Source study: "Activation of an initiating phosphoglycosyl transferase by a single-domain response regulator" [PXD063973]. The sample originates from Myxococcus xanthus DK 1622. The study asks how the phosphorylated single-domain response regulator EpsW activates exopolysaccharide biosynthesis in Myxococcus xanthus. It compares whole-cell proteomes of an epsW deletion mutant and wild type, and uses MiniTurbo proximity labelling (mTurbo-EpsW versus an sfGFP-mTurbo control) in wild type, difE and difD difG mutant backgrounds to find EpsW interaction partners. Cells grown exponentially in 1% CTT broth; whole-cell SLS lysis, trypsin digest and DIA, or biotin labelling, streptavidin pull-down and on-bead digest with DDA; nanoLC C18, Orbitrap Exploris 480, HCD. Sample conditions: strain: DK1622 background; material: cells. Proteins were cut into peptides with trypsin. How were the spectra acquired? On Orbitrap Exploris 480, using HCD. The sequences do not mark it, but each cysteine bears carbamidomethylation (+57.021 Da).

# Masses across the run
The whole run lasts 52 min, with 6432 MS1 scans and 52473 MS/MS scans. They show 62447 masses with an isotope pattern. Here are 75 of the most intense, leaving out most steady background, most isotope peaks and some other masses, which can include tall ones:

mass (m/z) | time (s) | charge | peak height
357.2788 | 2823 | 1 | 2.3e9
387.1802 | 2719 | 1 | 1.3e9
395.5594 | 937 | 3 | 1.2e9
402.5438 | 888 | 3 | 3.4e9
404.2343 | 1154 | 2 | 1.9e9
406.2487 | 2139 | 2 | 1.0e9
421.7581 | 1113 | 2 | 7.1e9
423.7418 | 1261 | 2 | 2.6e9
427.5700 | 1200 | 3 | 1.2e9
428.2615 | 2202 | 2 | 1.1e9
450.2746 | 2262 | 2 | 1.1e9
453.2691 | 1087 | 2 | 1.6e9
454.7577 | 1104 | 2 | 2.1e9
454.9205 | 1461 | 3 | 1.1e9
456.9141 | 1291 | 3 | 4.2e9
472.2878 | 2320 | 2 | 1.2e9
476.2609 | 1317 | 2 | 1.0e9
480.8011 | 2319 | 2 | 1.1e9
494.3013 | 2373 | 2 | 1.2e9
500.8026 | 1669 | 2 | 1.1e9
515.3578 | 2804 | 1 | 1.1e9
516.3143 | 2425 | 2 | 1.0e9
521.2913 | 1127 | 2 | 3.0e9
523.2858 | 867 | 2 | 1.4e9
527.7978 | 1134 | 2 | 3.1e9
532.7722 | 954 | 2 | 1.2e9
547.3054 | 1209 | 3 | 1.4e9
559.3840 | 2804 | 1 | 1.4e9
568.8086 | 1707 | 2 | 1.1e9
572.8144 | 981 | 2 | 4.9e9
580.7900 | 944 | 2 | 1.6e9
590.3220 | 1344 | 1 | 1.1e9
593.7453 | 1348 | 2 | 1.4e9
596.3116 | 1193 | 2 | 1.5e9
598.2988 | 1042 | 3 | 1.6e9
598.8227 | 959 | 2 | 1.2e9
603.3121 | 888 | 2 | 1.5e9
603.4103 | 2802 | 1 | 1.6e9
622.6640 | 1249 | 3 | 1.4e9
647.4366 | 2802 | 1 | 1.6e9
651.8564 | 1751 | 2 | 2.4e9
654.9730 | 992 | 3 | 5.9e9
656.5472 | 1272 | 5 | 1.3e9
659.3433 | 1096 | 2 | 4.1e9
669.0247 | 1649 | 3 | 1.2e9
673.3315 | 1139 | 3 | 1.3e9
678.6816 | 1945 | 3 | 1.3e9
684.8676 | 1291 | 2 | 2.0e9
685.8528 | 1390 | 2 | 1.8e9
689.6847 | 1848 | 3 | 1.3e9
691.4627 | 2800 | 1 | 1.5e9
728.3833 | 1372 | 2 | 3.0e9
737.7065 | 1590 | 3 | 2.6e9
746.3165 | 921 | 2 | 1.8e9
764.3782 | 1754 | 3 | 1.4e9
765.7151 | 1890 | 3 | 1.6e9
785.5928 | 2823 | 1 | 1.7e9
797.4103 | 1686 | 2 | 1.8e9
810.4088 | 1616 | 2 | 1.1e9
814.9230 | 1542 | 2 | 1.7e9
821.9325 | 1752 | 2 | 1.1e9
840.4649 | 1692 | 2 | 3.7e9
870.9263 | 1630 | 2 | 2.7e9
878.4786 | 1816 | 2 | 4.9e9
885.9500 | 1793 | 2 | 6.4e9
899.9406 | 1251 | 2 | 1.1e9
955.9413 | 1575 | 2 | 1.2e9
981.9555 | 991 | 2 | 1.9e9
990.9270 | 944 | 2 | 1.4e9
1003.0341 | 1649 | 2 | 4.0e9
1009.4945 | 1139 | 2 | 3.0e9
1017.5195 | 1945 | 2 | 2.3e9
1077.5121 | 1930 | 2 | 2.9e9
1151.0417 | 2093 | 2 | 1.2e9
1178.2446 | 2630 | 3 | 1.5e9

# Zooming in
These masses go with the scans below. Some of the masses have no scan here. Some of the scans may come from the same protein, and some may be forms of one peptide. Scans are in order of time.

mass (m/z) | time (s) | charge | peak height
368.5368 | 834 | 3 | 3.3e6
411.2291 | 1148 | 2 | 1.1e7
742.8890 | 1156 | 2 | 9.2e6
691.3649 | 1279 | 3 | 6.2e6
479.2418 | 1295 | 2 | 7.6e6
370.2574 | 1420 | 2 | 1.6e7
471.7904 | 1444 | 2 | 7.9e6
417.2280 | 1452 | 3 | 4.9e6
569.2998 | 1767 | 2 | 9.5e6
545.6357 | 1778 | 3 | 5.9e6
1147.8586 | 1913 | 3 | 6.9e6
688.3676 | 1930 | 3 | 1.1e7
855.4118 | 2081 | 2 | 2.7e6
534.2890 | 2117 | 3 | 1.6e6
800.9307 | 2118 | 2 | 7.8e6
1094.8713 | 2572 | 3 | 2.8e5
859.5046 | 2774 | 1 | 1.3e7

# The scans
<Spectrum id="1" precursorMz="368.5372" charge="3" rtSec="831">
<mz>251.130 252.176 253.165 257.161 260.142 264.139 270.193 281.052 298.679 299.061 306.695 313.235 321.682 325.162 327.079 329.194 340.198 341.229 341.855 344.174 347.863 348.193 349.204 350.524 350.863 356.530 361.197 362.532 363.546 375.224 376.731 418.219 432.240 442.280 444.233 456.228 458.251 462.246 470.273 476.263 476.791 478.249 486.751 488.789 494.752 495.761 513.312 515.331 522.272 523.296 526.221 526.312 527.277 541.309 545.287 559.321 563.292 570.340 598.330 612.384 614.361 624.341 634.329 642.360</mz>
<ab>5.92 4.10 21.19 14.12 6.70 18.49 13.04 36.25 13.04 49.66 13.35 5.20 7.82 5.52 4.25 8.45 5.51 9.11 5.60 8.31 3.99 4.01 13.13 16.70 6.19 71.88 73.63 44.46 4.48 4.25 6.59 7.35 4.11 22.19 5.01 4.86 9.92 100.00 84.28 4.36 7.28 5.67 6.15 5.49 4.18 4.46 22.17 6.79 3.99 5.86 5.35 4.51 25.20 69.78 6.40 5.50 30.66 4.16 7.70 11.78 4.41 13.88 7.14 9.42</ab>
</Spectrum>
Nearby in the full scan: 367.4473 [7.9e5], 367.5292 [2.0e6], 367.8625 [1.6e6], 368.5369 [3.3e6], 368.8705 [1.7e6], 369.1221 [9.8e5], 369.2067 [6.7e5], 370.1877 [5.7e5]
Matches:
#1 LRAEATTWR [99%]
Peak identities: 253.17 b2-NH3+, 270.19 b2+, 313.24 a3+, 321.68 b6++, 341.23 b3+, 344.17 y2-NH3+, 361.20 y2+, 362.53 prec-H2O+++, 442.28 a4+, 444.23 y3-H2O+, 462.25 y3+, 470.27 b4+, 486.75 y8-H2O++, 495.76 y8++, 513.31 a5+, 523.30 b5-H2O+, 541.31 b5+, 545.29 y4-H2O+, 563.29 y4+, 614.36 a6+, 624.34 b6-H2O+, 634.33 y5+, 642.36 b6+

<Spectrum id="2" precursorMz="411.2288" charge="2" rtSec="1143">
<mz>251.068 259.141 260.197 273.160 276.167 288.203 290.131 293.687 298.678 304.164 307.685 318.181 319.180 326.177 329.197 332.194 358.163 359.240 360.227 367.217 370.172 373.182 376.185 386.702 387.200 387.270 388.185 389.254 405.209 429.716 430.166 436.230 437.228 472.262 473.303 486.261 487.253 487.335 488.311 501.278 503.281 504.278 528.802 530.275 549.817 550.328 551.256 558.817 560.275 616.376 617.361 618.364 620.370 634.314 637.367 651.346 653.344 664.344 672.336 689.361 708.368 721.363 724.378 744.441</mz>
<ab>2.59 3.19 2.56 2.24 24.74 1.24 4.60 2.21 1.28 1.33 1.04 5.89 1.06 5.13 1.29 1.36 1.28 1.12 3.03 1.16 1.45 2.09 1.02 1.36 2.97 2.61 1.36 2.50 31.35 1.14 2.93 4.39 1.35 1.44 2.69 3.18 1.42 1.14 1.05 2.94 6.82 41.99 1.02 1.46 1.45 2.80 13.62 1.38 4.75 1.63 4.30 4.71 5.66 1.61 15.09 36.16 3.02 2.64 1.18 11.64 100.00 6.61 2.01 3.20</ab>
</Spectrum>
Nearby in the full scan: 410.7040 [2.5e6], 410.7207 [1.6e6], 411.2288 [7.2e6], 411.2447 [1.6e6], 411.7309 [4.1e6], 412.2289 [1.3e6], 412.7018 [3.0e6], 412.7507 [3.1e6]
Matches:
#1 LGFVETR [99%]
Peak identities: 259.14 y2-NH3+, 276.17 y2+, 304.16 internal GFV, 318.18 b3+, 326.18 y5++, 376.19 internal FVE, 387.20 y3-H2O+, 388.19 y3-NH3+, 405.21 y3+, 487.25 y4-NH3+, 504.28 y4+, 634.31 y5-NH3+, 651.35 y5+, 708.37 y6+

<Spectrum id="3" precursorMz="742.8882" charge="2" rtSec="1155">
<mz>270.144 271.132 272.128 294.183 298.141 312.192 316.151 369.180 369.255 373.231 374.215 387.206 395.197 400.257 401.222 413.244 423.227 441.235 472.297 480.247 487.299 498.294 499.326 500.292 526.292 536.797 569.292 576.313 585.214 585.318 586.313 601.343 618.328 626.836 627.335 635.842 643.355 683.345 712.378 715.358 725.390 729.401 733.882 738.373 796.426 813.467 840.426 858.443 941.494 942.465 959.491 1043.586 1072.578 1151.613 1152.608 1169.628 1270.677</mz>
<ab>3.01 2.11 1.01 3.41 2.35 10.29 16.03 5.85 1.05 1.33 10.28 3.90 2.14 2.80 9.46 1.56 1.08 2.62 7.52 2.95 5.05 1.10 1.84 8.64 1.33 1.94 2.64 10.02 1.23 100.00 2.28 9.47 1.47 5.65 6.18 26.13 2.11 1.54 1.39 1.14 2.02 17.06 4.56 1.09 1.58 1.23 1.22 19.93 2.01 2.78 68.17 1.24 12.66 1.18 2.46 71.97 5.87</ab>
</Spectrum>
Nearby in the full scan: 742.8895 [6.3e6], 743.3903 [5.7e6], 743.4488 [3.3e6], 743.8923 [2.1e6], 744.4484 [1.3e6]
Matches:
#1 DVTPITEQNIQAR [99%]
Peak identities: 294.18 internal TPI-H2O, 298.14 b3-H2O+, 312.19 internal TPI, 316.15 b3+, 374.22 y3+, 395.20 b4-H2O+, 441.24 internal PITE, 480.25 y8++, 487.30 y4+, 498.29 a5+, 526.29 b5+, 536.80 y9++, 569.29 internal PITEQ, 576.31 y10-H2O++, 585.32 y10++, 601.34 y5+, 626.84 y11-H2O++, 627.34 b6+, 635.84 y11++, 712.38 y6-NH3+, 729.40 y6+, 733.88 prec-H2O++, 738.37 b7-H2O+, 840.43 y7-H2O+, 858.44 y7+, 942.47 y8-NH3+, 959.49 y8+, 1072.58 y9+, 1151.61 y10-H2O+, 1152.61 y10-NH3+, 1169.63 y10+, 1270.68 y11+

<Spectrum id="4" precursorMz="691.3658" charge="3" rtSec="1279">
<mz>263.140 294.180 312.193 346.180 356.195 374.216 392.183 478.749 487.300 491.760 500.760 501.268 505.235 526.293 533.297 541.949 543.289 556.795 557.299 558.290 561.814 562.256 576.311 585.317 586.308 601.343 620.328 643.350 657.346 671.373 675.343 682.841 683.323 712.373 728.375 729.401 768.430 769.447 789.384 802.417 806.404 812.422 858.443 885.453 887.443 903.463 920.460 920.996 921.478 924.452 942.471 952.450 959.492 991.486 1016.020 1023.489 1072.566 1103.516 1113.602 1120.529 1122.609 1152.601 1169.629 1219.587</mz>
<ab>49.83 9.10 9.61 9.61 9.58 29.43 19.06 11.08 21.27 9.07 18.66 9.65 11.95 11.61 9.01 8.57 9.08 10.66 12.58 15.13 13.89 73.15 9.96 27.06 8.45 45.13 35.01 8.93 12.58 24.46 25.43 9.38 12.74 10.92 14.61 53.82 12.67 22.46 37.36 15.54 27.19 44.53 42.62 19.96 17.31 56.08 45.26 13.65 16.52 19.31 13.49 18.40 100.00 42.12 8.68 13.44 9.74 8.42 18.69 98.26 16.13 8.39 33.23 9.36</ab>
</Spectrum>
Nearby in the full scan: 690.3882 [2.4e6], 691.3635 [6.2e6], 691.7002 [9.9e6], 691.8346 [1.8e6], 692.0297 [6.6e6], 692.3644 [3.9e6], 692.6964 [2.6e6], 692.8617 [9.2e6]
Relative to scan 3, this peptide measures about 587.31 Da heavier. Shared peaks include scan 3's y3+, y4+, y5+, y6+, y7+, y8+, y10+ and y10++. Moved by the same mass: that scan's b3+ to 903.46 (b9+ here), b5+ to 1113.60 (b11+ here).
Matches:
#1 TMLGGKDVTPITEQNIQAR [99%]
Peak identities: 294.18 internal TPI-H2O, 312.19 internal TPI, 346.18 b3+, 356.20 internal QNI, 374.22 y3+, 487.30 y4+, 491.76 b10-H2O++, 500.76 b10++, 557.30 b11++, 576.31 y10-H2O++, 585.32 y10++, 601.34 y5+, 712.37 y6-NH3+, 729.40 y6+, 802.42 b8+, 858.44 y7+, 885.45 b9-H2O+, 903.46 b9+, 942.47 y8-NH3+, 959.49 y8+, 1113.60 b11+, 1152.60 y10-NH3+, 1169.63 y10+
Probably mixed in: YVEANWSSDAIK, 2+, precursor 691.83. Ions: 263.14 b2+, 392.18 b3+, 533.30 y5+, 620.33 y6+, 806.40 y7+, 991.49 y9+, 1120.53 y10+

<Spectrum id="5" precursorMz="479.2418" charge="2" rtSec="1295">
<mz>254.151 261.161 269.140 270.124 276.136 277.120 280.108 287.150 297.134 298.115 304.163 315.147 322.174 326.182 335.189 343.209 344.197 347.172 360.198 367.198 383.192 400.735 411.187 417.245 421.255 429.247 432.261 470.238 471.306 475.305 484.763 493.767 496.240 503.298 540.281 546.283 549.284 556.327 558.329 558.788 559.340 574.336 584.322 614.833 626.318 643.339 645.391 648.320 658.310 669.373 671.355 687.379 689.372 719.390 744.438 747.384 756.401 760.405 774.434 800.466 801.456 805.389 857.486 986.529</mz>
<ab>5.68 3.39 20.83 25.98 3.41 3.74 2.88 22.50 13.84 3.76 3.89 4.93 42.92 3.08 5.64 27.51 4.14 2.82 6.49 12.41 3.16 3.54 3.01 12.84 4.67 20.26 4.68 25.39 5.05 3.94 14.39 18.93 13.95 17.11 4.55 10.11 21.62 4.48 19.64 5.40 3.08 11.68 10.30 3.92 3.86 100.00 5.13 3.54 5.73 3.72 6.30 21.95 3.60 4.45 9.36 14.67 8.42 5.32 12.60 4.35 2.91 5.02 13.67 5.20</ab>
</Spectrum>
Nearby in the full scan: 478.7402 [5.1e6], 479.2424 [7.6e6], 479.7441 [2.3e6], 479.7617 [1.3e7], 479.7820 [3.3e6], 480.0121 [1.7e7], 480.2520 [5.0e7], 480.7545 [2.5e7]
Matches:
#1 QWPELER [95%]
Peak identities: 287.15 a2+, 297.13 b2-H2O+, 298.12 b2-NH3+, 304.16 y2+, 315.15 b2+, 322.17 y5++, 417.25 y3+, 470.24 prec-H2O++, 546.28 y4+, 626.32 y5-NH3+, 643.34 y5+
Probably mixed in: KVGFAANIEEGLESKPAR, 4+, precursor 479.76. Ions: 343.21 y3+, 432.26 b4+, 471.31 y4+, 503.30 b5+, 574.34 b6+, 687.38 y6+, 800.47 y7+, 801.46 b8+, 857.49 y8+, 986.53 y9+

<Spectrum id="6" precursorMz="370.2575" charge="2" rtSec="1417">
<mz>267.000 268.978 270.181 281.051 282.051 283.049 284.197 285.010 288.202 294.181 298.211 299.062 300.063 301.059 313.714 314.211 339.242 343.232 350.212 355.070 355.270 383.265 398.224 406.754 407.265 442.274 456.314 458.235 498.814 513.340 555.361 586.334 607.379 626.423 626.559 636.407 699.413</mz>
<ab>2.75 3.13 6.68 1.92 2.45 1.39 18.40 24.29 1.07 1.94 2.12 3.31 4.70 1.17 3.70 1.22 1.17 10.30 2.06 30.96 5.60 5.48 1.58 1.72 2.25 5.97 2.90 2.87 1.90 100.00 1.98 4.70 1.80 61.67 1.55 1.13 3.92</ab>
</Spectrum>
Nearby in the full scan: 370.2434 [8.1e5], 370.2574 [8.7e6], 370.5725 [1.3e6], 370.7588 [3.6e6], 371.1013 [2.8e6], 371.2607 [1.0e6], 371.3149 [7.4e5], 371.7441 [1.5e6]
Matches:
#1 ILGLVPK [50%]
Peak identities: 270.18 internal GLV, 284.20 b3+, 313.71 y6++, 343.23 y3+, 383.27 internal LGLV, 456.31 y4+, 513.34 y5+, 626.42 y6+

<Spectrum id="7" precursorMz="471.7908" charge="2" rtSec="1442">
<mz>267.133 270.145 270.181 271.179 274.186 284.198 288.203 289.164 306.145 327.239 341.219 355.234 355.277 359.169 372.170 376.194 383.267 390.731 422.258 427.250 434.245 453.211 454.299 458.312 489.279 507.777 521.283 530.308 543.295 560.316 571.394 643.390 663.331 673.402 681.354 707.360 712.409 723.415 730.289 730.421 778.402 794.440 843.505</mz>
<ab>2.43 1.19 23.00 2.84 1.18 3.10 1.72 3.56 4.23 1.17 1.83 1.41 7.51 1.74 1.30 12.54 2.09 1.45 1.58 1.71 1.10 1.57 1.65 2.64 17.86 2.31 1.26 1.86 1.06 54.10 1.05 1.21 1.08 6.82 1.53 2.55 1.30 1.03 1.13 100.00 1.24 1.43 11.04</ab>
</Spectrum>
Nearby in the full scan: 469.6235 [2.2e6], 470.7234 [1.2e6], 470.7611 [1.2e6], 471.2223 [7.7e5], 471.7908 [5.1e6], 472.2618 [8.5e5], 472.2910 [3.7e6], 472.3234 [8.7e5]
Matches:
#1 VLGIALSGGR [99%]
Peak identities: 270.18 b3+, 284.20 internal LGI, 289.16 y3+, 355.23 internal LGIA, 359.17 y4-NH3+, 376.19 y4+, 383.27 b4+, 422.26 y9++, 454.30 b5+, 489.28 y5+, 560.32 y6+, 673.40 y7+, 712.41 y8-H2O+, 730.42 y8+, 843.51 y9+

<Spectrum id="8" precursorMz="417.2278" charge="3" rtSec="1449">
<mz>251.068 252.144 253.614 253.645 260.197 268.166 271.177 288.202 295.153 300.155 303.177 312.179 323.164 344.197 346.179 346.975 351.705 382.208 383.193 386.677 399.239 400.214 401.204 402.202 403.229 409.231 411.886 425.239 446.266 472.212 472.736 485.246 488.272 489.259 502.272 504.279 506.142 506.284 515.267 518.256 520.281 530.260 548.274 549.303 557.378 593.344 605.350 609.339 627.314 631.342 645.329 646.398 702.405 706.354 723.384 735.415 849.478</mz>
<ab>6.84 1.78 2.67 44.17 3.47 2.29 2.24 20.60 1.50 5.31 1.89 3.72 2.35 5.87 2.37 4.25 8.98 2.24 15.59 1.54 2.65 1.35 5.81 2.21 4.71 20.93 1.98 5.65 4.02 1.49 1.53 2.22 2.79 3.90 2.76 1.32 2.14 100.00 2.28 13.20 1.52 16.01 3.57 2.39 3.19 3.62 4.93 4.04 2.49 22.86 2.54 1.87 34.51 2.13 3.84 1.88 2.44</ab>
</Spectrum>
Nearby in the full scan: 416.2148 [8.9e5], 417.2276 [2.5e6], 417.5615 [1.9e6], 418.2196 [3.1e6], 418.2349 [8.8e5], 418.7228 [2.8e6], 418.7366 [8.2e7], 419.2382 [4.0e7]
Matches:
#1 DALTFPVPPHR [99%]
Peak identities: 253.65 y4++, 295.15 y2-NH3+, 300.16 b3+, 303.18 y5++, 312.18 y2+, 344.20 internal FPV, 346.18 internal TFP, 351.71 y6++, 383.19 b4-H2O+, 401.20 b4+, 409.23 y3+, 425.24 y7++, 488.27 y4-H2O+, 489.26 y4-NH3+, 506.28 y4+, 520.28 a5+, 530.26 b5-H2O+, 548.27 b5+, 605.35 y5+, 627.31 b6-H2O+, 645.33 b6+, 702.41 y6+, 849.48 y7+

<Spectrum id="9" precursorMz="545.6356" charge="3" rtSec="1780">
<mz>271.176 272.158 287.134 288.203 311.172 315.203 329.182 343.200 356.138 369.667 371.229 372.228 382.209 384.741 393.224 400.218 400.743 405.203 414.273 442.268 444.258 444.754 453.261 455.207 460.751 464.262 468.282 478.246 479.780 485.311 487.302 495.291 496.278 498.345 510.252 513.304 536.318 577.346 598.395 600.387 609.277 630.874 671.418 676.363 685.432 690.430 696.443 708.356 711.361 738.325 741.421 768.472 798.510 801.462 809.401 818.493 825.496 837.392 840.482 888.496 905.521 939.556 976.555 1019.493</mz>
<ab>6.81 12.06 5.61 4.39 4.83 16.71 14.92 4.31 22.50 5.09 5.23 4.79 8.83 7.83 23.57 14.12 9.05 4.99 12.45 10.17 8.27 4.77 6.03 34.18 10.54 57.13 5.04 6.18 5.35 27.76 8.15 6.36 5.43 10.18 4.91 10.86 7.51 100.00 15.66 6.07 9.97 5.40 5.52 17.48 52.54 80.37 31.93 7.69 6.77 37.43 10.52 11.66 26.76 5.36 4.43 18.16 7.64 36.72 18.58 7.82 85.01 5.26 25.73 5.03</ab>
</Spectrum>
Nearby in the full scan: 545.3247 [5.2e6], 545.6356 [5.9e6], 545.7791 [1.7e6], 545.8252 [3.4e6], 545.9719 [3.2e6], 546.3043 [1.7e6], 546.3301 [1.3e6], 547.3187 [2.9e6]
Matches:
#1 NMQPPQLGPAIAQLR via the M+1 peak [90%]
Peak identities: 271.18 y2-NH3+, 288.20 y2+, 356.14 b3-H2O+, 384.74 y7++, 487.30 y4+, 600.39 y5+, 630.87 y12++, 671.42 y6+, 768.47 y7+, 809.40 b7+, 825.50 y8+

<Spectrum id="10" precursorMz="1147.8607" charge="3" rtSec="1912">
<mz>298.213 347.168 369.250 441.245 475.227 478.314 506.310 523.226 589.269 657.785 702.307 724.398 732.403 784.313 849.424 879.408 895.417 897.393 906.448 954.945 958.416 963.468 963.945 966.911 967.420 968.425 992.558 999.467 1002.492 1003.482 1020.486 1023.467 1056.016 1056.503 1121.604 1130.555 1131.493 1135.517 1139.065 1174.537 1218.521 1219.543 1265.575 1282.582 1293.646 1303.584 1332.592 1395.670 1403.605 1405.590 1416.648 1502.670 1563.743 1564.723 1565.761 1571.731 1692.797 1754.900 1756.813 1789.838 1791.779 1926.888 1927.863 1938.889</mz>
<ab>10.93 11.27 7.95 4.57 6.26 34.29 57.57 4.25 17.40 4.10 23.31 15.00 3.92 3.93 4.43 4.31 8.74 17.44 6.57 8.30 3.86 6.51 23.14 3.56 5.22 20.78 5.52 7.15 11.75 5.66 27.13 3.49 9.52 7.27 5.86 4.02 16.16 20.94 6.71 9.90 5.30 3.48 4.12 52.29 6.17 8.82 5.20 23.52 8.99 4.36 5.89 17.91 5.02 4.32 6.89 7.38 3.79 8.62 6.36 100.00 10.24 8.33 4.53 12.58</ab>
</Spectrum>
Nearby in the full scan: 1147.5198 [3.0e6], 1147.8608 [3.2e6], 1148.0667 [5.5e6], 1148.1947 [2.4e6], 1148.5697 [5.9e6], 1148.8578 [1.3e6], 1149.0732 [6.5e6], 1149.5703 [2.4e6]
Matches:
#1 AADHQCTIAYSNAVGSNDGLIFDGGGFLNQN[Deamidated]GR via the M+1 peak [90%]
Peak identities: 347.17 y3+, 475.23 y4+, 523.23 b5+, 589.27 y5+, 657.79 b12-H2O++, 702.31 b13++, 784.31 b7+, 849.42 y7+, 897.39 b8+, 906.45 y8+, 963.47 y9+, 966.91 b19++, 967.42 b19++ isotope, 968.43 b9+, 1020.49 y10+, 1023.47 b20++, 1131.49 b10+, 1135.52 y11+, 1218.52 b11+, 1265.58 y12-NH3+, 1282.58 y12+, 1395.67 y13+, 1403.61 b13+, 1502.67 b14+, 1565.76 y15+, 1938.89 y19+

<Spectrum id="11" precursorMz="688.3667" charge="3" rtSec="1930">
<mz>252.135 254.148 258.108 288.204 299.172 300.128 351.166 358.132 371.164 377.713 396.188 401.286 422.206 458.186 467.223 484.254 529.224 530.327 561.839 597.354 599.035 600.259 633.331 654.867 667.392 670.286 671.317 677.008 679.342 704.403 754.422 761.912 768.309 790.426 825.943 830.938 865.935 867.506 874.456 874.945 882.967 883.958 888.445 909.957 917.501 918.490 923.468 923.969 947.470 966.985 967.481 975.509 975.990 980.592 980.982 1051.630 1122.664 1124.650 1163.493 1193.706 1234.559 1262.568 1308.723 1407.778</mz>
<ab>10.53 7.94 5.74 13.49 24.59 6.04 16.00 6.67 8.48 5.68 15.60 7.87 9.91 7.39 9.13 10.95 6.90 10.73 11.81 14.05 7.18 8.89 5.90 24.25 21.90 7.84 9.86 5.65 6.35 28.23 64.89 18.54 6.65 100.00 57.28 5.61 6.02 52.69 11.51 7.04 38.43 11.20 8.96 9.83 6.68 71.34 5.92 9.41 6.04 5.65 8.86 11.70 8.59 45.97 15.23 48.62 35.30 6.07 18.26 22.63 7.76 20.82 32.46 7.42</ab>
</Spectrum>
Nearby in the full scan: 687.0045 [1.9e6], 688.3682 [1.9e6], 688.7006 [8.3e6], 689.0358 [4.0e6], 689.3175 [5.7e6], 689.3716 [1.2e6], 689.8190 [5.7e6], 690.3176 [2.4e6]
Matches:
#1 LNANAGDVDAAALLSHELIR [99%]
Peak identities: 258.11 internal DAA, 288.20 y2+, 299.17 b3+, 300.13 internal NAN, 377.71 y6++, 396.19 b4-NH3+, 401.29 y3+, 467.22 b5-NH3+, 484.25 b5+, 530.33 y4+, 561.84 y10++, 597.35 y11++, 654.87 y12++, 667.39 y5+, 704.40 y13++, 754.42 y6+, 761.91 y14++, 790.43 y15++, 825.94 y16++, 867.51 y7+, 874.46 y17-NH3++, 882.97 y17++, 888.45 b18++, 909.96 y18-NH3++, 918.49 y18++, 966.99 y19-NH3++, 967.48 y19-NH3++ isotope, 975.51 y19++, 980.59 y8+, 1051.63 y9+, 1122.66 y10+, 1193.71 y11+, 1308.72 y12+, 1407.78 y13+

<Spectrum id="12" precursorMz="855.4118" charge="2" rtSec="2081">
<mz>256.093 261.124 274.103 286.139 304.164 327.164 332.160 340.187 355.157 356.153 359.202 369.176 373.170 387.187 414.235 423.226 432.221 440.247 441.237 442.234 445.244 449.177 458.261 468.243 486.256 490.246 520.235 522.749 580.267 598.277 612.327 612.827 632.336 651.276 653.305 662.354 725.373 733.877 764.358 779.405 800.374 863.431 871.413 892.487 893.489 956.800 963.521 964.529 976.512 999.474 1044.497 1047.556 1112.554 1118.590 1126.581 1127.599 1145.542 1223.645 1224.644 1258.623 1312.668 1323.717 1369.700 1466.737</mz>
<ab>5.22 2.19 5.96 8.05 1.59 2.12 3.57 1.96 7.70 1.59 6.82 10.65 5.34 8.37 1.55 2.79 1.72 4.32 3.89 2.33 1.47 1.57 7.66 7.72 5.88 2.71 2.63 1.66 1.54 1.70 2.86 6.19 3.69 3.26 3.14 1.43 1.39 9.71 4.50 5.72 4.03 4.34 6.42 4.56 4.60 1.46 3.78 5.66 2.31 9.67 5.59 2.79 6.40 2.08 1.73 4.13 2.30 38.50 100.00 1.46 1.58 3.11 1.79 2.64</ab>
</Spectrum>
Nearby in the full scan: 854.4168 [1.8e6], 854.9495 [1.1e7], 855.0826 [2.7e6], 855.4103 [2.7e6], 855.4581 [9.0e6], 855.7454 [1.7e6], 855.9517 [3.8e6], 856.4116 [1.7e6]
Matches:
#1 ENPGSLIQAFYMPSR [90%]
Peak identities: 359.20 y3+, 490.25 y4+, 580.27 b6-H2O+, 598.28 b6+, 653.31 y5+, 725.37 y13-NH3++, 733.88 y13++, 800.37 y6+, 871.41 y7+, 999.47 y8+, 1112.55 y9+, 1312.67 y11+, 1369.70 y12+, 1466.74 y13+

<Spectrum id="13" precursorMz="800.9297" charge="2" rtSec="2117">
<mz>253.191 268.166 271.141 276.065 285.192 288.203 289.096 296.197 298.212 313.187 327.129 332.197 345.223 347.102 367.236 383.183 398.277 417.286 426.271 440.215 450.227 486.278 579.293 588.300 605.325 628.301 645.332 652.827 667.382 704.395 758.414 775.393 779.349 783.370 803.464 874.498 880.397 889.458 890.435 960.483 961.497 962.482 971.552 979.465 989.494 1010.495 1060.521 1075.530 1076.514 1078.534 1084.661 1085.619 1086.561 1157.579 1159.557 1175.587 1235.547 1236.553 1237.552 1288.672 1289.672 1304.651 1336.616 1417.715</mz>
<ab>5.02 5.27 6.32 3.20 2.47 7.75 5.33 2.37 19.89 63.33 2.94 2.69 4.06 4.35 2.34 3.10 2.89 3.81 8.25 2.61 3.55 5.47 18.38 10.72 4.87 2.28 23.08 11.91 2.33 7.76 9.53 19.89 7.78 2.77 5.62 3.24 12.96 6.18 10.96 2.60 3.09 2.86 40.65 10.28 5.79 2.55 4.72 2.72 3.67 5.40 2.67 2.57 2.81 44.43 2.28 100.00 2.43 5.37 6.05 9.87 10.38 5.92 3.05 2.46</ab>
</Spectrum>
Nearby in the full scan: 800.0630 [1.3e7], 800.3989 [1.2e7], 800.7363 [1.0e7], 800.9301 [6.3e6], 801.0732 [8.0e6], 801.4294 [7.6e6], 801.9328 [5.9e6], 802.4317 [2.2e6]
Matches:
#1 ALQLPVVTGTEWMR [90%]
Peak identities: 285.19 a3+, 296.20 internal PVV, 313.19 b3+, 398.28 a4+, 426.27 b4+, 579.29 y10-H2O++, 588.30 y10++, 779.35 y6+, 880.40 y7+, 979.47 y8+, 1060.52 y9-H2O+, 1078.53 y9+, 1157.58 y10-H2O+, 1175.59 y10+, 1288.67 y11+, 1289.67 y11+ isotope
Probably mixed in: GNVQPDNILLVCDAMIGQDAVR, 3+, precursor 800.06. Ions: 271.14 b3+, 345.22 y3+, 645.33 y6+, 758.41 y7+, 889.46 y8+, 1235.55 y11+

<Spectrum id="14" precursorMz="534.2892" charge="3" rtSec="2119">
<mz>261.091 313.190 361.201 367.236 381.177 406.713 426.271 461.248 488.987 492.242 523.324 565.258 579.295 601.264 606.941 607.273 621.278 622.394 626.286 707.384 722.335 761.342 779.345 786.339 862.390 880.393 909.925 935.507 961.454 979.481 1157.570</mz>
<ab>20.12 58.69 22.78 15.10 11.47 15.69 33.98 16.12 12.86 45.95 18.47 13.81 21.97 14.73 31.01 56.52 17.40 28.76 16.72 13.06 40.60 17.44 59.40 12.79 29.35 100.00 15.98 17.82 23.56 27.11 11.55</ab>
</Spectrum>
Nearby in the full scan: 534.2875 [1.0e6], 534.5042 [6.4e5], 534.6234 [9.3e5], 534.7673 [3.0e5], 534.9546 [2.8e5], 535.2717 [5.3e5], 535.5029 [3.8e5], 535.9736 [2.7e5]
The same neutral mass as scan 13, in a different charge state and at about the same time. The peaks in common include scan 13's b3+, b4+, y6+, y7+ and y8+.
Matches:
#1 ALQLPVVTGTEWMR [99%]
Peak identities: 313.19 b3+, 381.18 y6-H2O++, 426.27 b4+, 492.24 y3+, 523.32 b5+, 579.30 y10-H2O++, 621.28 y4+, 622.39 b6+, 722.34 y5+, 761.34 y6-H2O+, 779.35 y6+, 862.39 y7-H2O+, 880.39 y7+, 961.45 y8-H2O+, 979.48 y8+, 1157.57 y10-H2O+

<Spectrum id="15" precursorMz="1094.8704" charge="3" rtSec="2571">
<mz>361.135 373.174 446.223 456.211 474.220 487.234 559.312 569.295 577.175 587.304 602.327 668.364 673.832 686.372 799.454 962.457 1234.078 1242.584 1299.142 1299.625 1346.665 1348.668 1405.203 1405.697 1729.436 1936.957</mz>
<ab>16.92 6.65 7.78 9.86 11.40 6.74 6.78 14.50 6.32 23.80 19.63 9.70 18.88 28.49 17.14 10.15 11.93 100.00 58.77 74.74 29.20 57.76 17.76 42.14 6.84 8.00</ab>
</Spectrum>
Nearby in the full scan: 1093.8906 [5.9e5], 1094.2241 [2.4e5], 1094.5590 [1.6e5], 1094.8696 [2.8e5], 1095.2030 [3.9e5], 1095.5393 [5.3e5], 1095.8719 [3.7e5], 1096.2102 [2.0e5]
Matches: no reliable match

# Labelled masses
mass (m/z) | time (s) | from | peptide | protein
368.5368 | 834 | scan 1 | LRAEATTWR | nadE
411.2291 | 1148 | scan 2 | LGFVETR | nadE
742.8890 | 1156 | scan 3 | DVTPITEQNIQAR | nadE
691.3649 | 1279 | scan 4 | TMLGGKDVTPITEQNIQAR | nadE
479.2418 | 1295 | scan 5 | QWPELER | nadE
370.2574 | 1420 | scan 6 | ILGLVPK (only a guess) | nadE, if the peptide is right
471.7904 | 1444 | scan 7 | VLGIALSGGR | nadE
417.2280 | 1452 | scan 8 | DALTFPVPPHR | nadE
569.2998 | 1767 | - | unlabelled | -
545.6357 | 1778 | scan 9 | NMQPPQLGPAIAQLR via the M+1 peak | Uncharacterized protein (Q1D7E0)
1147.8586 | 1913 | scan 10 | AADHQCTIAYSNAVGSNDGLIFDGGGFLNQN[Deamidated]GR via the M+1 peak | nadE
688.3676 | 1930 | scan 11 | LNANAGDVDAAALLSHELIR | Uncharacterized protein (Q1D7E0)
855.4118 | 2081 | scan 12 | ENPGSLIQAFYMPSR | nadE
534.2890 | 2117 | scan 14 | ALQLPVVTGTEWMR | nadE
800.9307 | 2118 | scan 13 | ALQLPVVTGTEWMR | nadE
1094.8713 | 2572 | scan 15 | unlabelled | -
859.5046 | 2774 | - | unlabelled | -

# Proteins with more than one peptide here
- Scans 1, 2, 3, 4, 5, 7, 8, 10, 12, 13 and 14: 10 peptides of Glutamine-dependent NAD(+) synthetase (nadE, Q1CXA5). These scans cover residues 65-71, 192-198, 206-238, 263-271, 299-309, 350-359, 378-392, 431-449 and 615-628 of its 630 residues. Scan 6 may belong here too.
- Scans 9 and 11: 2 peptides of Uncharacterized protein (MXAN_3234, Q1D7E0). These scans cover residues 192-211 and 300-314 of its 322 residues.